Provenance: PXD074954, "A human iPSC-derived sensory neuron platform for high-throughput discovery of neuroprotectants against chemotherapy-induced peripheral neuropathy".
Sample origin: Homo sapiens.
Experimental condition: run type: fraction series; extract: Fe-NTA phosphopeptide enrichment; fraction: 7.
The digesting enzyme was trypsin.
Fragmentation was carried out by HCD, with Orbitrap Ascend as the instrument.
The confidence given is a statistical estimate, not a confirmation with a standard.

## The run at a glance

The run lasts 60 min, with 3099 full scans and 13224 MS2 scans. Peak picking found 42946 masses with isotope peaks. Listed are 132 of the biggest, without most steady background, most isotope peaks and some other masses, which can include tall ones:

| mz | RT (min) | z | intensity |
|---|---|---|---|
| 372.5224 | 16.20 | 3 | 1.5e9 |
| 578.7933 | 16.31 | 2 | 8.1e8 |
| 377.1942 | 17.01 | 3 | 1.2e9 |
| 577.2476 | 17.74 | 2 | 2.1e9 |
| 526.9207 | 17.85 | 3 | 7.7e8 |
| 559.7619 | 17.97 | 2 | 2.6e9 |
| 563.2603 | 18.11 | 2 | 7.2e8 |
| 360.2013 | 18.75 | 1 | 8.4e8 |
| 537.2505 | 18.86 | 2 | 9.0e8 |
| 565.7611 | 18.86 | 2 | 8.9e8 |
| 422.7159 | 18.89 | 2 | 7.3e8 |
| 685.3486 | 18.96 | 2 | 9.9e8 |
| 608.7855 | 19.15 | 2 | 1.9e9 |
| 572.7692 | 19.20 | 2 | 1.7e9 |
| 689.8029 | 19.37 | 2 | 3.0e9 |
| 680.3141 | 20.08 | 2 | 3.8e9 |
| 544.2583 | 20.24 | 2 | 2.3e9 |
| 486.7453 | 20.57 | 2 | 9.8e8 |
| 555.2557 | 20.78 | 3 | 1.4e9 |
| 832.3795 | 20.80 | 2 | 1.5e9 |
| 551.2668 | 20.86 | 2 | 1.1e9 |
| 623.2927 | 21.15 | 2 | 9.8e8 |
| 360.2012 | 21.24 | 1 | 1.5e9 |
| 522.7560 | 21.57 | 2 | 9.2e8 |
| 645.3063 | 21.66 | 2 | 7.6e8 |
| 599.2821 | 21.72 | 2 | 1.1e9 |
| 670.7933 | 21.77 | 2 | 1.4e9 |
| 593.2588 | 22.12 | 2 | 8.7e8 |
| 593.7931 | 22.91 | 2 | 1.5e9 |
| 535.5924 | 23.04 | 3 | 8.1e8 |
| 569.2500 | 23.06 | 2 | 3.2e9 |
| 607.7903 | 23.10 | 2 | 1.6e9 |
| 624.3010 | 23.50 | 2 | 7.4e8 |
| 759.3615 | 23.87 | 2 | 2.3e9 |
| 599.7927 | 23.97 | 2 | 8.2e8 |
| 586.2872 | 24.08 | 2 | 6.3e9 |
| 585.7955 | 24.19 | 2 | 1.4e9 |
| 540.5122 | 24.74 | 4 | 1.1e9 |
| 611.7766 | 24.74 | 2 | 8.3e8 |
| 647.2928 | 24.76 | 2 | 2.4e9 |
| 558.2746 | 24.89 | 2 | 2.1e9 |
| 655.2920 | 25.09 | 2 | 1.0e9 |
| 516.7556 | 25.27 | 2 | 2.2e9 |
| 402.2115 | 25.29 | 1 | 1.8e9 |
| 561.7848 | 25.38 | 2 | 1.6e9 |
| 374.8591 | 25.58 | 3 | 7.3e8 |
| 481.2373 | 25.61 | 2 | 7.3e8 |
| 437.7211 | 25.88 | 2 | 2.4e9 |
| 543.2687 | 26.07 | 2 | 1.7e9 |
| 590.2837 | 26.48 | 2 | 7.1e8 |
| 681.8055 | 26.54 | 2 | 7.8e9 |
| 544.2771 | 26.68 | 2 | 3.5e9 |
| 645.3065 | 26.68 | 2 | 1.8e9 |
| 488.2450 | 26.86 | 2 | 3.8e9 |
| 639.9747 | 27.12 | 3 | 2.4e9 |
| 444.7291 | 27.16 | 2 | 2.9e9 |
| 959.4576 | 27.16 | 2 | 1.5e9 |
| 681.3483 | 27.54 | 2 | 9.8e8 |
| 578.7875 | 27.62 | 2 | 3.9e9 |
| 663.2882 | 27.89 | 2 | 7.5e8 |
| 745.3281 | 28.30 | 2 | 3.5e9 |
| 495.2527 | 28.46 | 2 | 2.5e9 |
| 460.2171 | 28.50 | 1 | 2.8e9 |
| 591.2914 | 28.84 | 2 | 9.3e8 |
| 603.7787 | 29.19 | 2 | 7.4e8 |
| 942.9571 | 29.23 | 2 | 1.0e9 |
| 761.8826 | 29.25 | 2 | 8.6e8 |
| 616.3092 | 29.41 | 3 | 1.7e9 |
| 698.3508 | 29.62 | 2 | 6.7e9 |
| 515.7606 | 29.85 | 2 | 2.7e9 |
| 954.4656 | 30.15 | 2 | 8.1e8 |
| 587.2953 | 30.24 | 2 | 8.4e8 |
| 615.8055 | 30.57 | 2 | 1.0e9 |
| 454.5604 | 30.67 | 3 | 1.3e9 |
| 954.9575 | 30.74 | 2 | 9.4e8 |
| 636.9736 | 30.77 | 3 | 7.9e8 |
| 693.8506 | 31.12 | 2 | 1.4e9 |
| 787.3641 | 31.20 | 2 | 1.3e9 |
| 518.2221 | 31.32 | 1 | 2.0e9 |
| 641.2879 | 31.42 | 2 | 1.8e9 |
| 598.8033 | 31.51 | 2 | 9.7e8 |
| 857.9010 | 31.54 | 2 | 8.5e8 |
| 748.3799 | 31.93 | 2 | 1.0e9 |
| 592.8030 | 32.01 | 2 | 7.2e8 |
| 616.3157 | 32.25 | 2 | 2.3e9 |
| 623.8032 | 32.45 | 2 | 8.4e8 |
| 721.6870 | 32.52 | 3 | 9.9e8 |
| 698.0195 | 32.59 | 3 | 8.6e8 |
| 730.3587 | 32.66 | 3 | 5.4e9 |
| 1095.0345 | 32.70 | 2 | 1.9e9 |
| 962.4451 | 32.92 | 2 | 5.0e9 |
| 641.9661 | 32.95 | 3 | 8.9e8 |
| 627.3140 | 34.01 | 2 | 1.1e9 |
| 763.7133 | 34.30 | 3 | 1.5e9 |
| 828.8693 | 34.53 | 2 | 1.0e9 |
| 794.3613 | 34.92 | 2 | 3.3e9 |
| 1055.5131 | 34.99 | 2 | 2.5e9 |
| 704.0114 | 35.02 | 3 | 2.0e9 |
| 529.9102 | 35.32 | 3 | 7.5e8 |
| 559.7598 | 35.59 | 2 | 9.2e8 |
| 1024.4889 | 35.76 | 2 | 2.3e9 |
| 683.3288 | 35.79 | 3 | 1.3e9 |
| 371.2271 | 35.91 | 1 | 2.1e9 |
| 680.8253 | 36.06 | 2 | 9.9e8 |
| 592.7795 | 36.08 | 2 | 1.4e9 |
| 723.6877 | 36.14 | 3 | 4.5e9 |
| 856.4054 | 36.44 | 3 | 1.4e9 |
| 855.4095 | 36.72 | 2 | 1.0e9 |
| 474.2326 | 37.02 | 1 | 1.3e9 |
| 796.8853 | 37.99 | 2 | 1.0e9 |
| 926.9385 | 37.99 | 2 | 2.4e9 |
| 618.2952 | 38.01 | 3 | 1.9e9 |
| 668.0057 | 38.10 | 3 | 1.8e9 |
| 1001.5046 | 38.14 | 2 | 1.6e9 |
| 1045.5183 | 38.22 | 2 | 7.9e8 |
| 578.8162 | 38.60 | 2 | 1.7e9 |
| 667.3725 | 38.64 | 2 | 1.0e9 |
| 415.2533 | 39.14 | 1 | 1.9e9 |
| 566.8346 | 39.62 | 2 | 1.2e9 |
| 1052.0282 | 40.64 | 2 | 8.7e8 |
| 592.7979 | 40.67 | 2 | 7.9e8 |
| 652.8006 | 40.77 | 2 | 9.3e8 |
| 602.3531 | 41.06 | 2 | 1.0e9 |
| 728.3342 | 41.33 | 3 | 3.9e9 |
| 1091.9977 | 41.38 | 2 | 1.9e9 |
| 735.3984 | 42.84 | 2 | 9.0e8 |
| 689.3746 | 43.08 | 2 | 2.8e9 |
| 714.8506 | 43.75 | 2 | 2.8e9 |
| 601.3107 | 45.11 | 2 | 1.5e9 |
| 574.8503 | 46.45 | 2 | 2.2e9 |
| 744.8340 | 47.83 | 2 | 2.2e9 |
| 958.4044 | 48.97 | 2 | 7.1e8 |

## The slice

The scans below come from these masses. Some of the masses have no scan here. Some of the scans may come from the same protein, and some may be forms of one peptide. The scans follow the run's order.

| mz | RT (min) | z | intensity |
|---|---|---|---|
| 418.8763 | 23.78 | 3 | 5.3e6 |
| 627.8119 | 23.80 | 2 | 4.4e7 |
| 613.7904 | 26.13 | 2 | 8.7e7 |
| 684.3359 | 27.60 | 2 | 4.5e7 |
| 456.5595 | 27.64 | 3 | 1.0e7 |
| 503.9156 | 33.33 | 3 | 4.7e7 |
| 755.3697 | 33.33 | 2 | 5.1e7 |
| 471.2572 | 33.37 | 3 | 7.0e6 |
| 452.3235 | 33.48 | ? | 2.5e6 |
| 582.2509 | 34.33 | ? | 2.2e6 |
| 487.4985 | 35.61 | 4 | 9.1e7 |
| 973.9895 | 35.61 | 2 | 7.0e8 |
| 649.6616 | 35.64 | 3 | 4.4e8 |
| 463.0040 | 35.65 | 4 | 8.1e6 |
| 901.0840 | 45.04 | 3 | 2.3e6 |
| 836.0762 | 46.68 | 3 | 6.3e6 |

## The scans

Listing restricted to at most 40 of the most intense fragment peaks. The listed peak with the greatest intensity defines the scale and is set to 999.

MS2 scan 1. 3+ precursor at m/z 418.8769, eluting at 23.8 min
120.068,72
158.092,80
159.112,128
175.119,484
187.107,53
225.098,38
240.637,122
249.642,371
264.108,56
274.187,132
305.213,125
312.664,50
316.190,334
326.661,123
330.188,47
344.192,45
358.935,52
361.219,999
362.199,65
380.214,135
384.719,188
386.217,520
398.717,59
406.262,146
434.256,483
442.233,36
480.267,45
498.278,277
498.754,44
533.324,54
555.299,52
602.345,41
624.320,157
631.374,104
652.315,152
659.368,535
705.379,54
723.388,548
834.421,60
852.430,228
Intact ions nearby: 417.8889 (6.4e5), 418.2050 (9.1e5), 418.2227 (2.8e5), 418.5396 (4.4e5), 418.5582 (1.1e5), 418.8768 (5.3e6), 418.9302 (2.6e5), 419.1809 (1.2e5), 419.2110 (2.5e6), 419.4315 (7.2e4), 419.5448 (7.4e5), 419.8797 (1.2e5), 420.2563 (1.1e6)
Proposed peptide: [TMTpro]-EVS[Phospho]GHSVR
Posterior probability: 0.99
Source protein: SAFB-like transcription modulator (SLTM, Q9NWH9)
Ions assigned:
158.092	y1-17
159.112	internal SV-28
175.119	y1
187.107	internal SV
225.098	internal HS
240.637	y4-18(2+)
249.642	y4(2+)
274.187	y2
305.213	tag ion
312.664	y6-98(2+)
344.192	y3-17
361.219	y3
362.199	y7-98(2+)
386.217	precursor-98(3+)
398.717	b5-98(2+)
406.262	a1
434.256	b1
442.233	b6-98(2+)
480.267	y4-18
498.278	y4
533.324	b2
555.299	y5
602.345	b3-98
624.320	y6-98
659.368	b4-98
723.388	y7-98

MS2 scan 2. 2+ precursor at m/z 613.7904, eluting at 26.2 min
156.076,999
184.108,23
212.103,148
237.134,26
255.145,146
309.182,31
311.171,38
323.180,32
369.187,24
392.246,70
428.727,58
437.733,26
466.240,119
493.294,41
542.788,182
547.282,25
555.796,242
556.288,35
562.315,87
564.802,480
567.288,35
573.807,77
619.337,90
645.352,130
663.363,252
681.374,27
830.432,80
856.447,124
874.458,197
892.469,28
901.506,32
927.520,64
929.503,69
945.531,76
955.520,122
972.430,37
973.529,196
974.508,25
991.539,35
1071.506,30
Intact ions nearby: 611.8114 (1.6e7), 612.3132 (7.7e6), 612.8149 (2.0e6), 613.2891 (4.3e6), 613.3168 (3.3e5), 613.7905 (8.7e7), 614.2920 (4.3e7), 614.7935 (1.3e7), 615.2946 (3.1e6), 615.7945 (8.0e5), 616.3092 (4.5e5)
Proposed peptide: [TMTpro]-STS[Phospho]TPNVH
Posterior probability: 0.95
Source protein: Serine/threonine-protein kinase A-Raf (ARAF, P10398) (or a close relative)
Ions assigned:
156.076	y1
184.108	internal PN-28
212.103	internal PN
237.134	y2-18
255.145	y2
311.171	internal PNV
369.187	y3
392.246	b1
466.240	y4
493.294	b2
562.315	b3-98
564.802	precursor-98(2+)
567.288	y5
663.363	b4-98
874.458	b6-98
972.430	b6
973.529	b7-98
1071.506	b7

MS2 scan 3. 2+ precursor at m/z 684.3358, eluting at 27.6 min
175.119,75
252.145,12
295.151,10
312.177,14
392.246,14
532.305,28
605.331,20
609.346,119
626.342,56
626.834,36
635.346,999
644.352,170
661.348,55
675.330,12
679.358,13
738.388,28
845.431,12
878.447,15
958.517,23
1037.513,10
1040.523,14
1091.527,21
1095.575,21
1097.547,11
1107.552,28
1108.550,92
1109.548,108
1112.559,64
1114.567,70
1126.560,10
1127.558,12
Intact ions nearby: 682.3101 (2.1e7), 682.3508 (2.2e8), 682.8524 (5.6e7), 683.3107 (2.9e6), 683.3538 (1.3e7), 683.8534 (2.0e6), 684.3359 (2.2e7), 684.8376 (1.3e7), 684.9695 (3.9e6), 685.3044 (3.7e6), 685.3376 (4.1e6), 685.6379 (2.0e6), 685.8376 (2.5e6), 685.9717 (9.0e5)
Proposed peptide: [TMTpro]-SAS[Phospho]EPSLHR
Posterior probability: 0.95
Source protein: Serine/threonine-protein kinase A-Raf (ARAF, P10398) (or a close relative)
Ions assigned:
175.119	y1
295.151	y2-17
312.177	y2
392.246	b1
532.305	b3-98
609.346	y5
635.346	precursor-98(2+)
661.348	b4-98
675.330	precursor-18(2+)
738.388	y6
845.431	b6-98
878.447	y8-98
958.517	b7-98
1095.575	b8-98

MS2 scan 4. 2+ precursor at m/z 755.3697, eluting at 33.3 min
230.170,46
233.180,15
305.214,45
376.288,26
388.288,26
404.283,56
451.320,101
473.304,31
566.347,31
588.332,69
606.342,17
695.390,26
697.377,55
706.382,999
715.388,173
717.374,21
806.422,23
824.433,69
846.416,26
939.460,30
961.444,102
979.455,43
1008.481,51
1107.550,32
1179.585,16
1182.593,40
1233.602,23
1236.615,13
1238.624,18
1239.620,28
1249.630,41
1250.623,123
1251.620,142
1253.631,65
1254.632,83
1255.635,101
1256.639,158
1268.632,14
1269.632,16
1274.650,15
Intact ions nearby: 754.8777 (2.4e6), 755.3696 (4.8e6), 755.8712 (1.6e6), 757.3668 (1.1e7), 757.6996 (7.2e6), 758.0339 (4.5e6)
Proposed peptide: [TMTpro]-VS[Phospho]DEEDK[TMTpro]
Posterior probability: 0.99
Source protein: Centromere protein C (CENPC, Q03188)
Ions assigned:
305.214	tag ion
376.288	a1
404.283	b1
451.320	y1
473.304	b2-98
566.347	y2
588.332	b3-98
695.390	y3
706.382	precursor-98(2+)
717.374	b4-98
806.422	y4-18
824.433	y4
846.416	b5-98
939.460	y5
961.444	b6-98
1008.481	y6-98

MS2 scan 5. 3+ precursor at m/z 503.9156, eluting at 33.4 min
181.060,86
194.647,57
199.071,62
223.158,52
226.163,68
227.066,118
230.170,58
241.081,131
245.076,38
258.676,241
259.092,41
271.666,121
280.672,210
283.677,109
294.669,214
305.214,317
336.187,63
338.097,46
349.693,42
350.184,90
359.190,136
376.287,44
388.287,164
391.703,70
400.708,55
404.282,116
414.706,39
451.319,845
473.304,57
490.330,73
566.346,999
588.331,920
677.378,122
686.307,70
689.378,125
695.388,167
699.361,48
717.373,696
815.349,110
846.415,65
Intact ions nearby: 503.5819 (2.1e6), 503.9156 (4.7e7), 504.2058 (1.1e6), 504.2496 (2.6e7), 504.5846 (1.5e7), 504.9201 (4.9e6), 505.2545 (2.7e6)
Same neutral mass as scan 4, in a different charge state and at about the same time. Recurring here: that scan's b1, y1, y2 and y3.
Proposed peptide: [TMTpro]-VS[Phospho]DEEDK[TMTpro]
Posterior probability: 0.99
Source protein: Centromere protein C (CENPC, Q03188)
Ions assigned:
226.163	y1(2+)
227.066	internal DE-18
241.081	internal EE-18
245.076	internal DE
259.092	internal EE
283.677	y2(2+)
305.214	tag ion
376.287	a1
404.282	b1
451.319	y1
473.304	b2-98
566.346	y2
588.331	b3-98
677.378	y3-18
686.307	b3
695.388	y3
717.373	b4-98
815.349	b4
846.415	b5-98

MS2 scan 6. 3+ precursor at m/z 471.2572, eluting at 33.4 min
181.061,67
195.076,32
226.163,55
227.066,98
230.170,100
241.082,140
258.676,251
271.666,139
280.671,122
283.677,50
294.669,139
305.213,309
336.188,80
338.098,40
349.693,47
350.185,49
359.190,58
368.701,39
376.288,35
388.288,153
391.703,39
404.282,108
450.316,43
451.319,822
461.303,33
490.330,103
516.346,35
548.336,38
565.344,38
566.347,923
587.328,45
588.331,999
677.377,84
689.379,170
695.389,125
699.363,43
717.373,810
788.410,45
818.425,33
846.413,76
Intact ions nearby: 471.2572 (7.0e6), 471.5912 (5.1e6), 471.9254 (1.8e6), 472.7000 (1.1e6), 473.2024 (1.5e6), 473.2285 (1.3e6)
Compared with scan 4, this peptide measures about 97.98 Da lighter. Recurring here: that scan's b1, y1, y2 and y3.
Proposed peptide: [TMTpro]-VS[Dehydrated]DEEDK[TMTpro]
Posterior probability: 0.85
Source protein: Centromere protein C (CENPC, Q03188)
Ions assigned:
226.163	y1(2+)
283.677	y2(2+)
305.213	tag ion
376.288	a1
404.282	b1
451.319	y1
548.336	y2-18
566.347	y2
588.331	b3
677.377	y3-18
689.379	a4
695.389	y3
699.363	b4-18
717.373	b4
818.425	a5
846.413	b5

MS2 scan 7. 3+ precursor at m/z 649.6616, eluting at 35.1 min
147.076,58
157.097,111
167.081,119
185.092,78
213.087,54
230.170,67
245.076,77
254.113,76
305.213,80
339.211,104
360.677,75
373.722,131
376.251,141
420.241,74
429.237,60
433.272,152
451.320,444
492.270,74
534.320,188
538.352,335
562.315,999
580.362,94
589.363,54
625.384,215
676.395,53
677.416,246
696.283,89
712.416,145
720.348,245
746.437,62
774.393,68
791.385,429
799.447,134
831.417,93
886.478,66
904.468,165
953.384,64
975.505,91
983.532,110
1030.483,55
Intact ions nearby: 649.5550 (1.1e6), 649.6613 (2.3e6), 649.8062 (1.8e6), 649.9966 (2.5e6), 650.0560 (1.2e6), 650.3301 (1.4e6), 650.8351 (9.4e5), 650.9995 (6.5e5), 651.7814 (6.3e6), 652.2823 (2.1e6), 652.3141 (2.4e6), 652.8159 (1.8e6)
Proposed peptide: [TMTpro]-DGQDAIAQS[Phospho]PEK[TMTpro]
Posterior probability: 0.99
Source protein: SAFB-like transcription modulator (SLTM, Q9NWH9)
Ions assigned:
305.213	tag ion
339.211	y3(2+)
373.722	y4-98(2+)
420.241	b1
451.320	y1
580.362	y2
677.416	y3
720.348	b4
746.437	y4-98
791.385	b5
904.468	b6
975.505	b7

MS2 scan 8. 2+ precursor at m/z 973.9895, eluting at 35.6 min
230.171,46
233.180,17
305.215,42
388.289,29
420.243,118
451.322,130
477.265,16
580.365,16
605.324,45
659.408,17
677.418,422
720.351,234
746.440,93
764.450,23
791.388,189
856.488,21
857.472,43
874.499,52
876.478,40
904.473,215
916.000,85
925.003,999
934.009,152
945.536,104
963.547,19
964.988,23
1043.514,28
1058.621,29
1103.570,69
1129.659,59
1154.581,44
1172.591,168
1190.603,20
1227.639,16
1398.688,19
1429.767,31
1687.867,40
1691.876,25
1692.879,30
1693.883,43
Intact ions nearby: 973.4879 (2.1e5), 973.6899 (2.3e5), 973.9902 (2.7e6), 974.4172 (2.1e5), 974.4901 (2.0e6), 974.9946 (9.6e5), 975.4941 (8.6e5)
Same neutral mass as scan 7, in a different charge state and at about the same time. Recurring here: scan 7's b1, b4, b5, b6, y1, y2 and y3.
Proposed peptide: [TMTpro]-DGQDAIAQS[Phospho]PEK[TMTpro]
Posterior probability: 0.99
Source protein: SAFB-like transcription modulator (SLTM, Q9NWH9)
Ions assigned:
305.215	tag ion
420.243	b1
451.322	y1
477.265	b2
580.365	y2
605.324	b3
659.408	y3-18
677.418	y3
720.351	b4
746.440	y4-98
791.388	b5
874.499	y5-98
876.478	a6
904.473	b6
925.003	precursor-98(2+)
945.536	y6-98
964.988	precursor-18(2+)
1043.514	y6
1058.621	y7-98
1103.570	b8
1129.659	y8-98
1172.591	b9-98
1227.639	y8
1398.688	b11-98
1429.767	y11-98

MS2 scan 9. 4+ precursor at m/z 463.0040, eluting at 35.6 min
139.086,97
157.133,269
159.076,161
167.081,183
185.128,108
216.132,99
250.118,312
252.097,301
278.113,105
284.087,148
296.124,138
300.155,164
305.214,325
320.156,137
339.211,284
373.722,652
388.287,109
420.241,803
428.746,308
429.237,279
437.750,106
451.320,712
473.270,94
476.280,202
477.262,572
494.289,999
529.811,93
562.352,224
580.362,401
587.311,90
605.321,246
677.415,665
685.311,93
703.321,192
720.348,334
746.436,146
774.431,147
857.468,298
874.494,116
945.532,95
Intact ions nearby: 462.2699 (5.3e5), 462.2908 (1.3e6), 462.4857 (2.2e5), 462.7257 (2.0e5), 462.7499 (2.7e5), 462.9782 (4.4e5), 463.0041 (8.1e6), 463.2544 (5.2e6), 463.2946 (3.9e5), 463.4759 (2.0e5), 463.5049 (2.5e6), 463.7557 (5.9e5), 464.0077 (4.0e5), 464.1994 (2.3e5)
Compared with scan 7, the neutral mass is about 97.98 Da lighter. Shared peaks include scan 7's b1, b4, y1, y2, y3 and y3(2+).
Proposed peptide: [TMTpro]-DGQDAIAQS[Dehydrated]PEK[TMTpro]
Posterior probability: 0.90
Source protein: SAFB-like transcription modulator (SLTM, Q9NWH9)
Ions assigned:
139.086	internal S[Dehydrated]P-28
157.133	internal AI-28
167.081	internal S[Dehydrated]P
185.128	internal AI
278.113	internal S[Dehydrated]PE-18
296.124	internal S[Dehydrated]PE
300.155	internal DAI
305.214	tag ion
339.211	y3(2+)
373.722	y4(2+)
420.241	b1
428.746	y5-18(2+)
429.237	y5-17(2+)
437.750	y5(2+)
451.320	y1
473.270	y6(2+)
477.262	b2
529.811	y7(2+)
562.352	y2-18
580.362	y2
587.311	b3-18
605.321	b3
677.415	y3
703.321	b4-17
720.348	b4
746.436	y4
857.468	y5-17
874.494	y5
945.532	y6

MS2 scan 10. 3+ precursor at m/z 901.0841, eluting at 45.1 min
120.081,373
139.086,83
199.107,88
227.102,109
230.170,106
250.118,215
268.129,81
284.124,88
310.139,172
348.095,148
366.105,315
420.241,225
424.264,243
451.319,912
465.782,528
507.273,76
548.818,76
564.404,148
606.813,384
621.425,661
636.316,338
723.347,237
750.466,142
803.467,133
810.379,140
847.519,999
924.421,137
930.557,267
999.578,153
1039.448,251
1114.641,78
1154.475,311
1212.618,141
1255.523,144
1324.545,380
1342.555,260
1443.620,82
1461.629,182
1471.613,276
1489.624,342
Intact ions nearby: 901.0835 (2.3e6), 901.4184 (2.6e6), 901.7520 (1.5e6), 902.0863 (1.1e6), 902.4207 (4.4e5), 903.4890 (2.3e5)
Proposed peptide: [TMTpro]-DSESSNDDTSFPST[Phospho]PEGIK[TMTpro]
Posterior probability: 0.95
Source protein: Reticulon-4 (RTN4, Q9NQC3)
Ions assigned:
120.081	F immonium
199.107	internal PE-28
227.102	internal PE
284.124	internal PEG
348.095	internal PST[Phospho]-18
366.105	internal PST[Phospho]
420.241	b1
424.264	y5(2+)
451.319	y1
465.782	y6-98(2+)
507.273	b2
564.404	y2
606.813	y8(2+)
621.425	y3
636.316	b3
723.347	b4
750.466	y4
810.379	b5
847.519	y5
924.421	b6
930.557	y6-98
1039.448	b7
1114.641	y8-98
1154.475	b8
1212.618	y8
1255.523	b9
1324.545	b10-18
1342.555	b10
1461.629	a11
1471.613	b11-18
1489.624	b11

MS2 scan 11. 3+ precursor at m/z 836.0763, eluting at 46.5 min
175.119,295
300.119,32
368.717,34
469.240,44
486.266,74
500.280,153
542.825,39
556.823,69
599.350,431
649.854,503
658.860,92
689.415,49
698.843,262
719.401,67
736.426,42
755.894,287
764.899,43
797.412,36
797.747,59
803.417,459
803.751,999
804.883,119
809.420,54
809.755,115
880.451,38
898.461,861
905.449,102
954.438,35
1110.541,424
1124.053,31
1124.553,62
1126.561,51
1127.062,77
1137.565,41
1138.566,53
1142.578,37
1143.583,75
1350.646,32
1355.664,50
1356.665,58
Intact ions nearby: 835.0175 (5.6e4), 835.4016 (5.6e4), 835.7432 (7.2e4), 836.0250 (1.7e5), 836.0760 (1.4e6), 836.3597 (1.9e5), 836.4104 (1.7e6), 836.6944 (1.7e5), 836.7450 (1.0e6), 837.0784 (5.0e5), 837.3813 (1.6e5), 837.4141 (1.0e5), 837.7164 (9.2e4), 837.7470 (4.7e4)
Proposed peptide: [TMTpro]-SSTRPPS[Phospho]IADPDPSDLPVDR
Posterior probability: 0.90
Source protein: WW domain binding protein 1-like (WBP1L, Q9NX94)
Ions assigned:
175.119	y1
300.119	internal DPS
368.717	b4(2+)
469.240	y4-17
486.266	y4
500.280	b7-98(2+)
556.823	b8-98(2+)
599.350	y5
649.854	b10-98(2+)
698.843	b10(2+)
719.401	b4-17
736.426	b4
755.894	b12-98(2+)
803.417	precursor-98(3+)
803.751	precursor-98(3+) M+1
804.883	b12(2+)
880.451	y8-18
898.461	y8
905.449	b15-98(2+)
954.438	b15(2+)
1110.541	y10

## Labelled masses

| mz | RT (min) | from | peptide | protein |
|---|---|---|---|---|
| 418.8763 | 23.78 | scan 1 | [TMTpro]-EVS[Phospho]GHSVR | SLTM |
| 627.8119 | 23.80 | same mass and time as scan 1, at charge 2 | [TMTpro]-EVS[Phospho]GHSVR | SLTM |
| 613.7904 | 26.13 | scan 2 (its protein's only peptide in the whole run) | [TMTpro]-STS[Phospho]TPNVH | ARAF (or a close relative) (rests on one peptide) |
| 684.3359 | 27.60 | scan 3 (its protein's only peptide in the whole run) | [TMTpro]-SAS[Phospho]EPSLHR | ARAF (or a close relative) (rests on one peptide) |
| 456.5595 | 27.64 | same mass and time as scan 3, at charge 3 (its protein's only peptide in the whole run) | [TMTpro]-SAS[Phospho]EPSLHR | ARAF (or a close relative) (rests on one peptide) |
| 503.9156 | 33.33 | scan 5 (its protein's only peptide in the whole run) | [TMTpro]-VS[Phospho]DEEDK[TMTpro] | CENPC (rests on one peptide) |
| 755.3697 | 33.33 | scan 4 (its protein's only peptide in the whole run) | [TMTpro]-VS[Phospho]DEEDK[TMTpro] | CENPC (rests on one peptide) |
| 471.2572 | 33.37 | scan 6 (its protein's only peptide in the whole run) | [TMTpro]-VS[Dehydrated]DEEDK[TMTpro] | CENPC (rests on one peptide) |
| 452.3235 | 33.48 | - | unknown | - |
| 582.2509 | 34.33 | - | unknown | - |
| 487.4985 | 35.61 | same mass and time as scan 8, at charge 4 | [TMTpro]-DGQDAIAQS[Phospho]PEK[TMTpro] | SLTM |
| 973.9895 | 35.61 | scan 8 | [TMTpro]-DGQDAIAQS[Phospho]PEK[TMTpro] | SLTM |
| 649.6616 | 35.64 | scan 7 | [TMTpro]-DGQDAIAQS[Phospho]PEK[TMTpro] | SLTM |
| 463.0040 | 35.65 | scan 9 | [TMTpro]-DGQDAIAQS[Dehydrated]PEK[TMTpro] | SLTM |
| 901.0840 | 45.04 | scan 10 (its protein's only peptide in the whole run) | [TMTpro]-DSESSNDDTSFPST[Phospho]PEGIK[TMTpro] | RTN4 (rests on one peptide) |
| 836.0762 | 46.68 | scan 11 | [TMTpro]-SSTRPPS[Phospho]IADPDPSDLPVDR | WBP1L |

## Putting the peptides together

- Scans 1, 7, 8 and 9: 2 peptides of SAFB-like transcription modulator (SLTM, Q9NWH9). These scans cover residues 281-292 and 907-914 of its 1034 residues.
- Scans 2 and 3: 2 peptides of Serine/threonine-protein kinase A-Raf (ARAF, P10398). These scans cover residues 212-219 and 580-588 of its 606 residues. Each could also come from a close relative.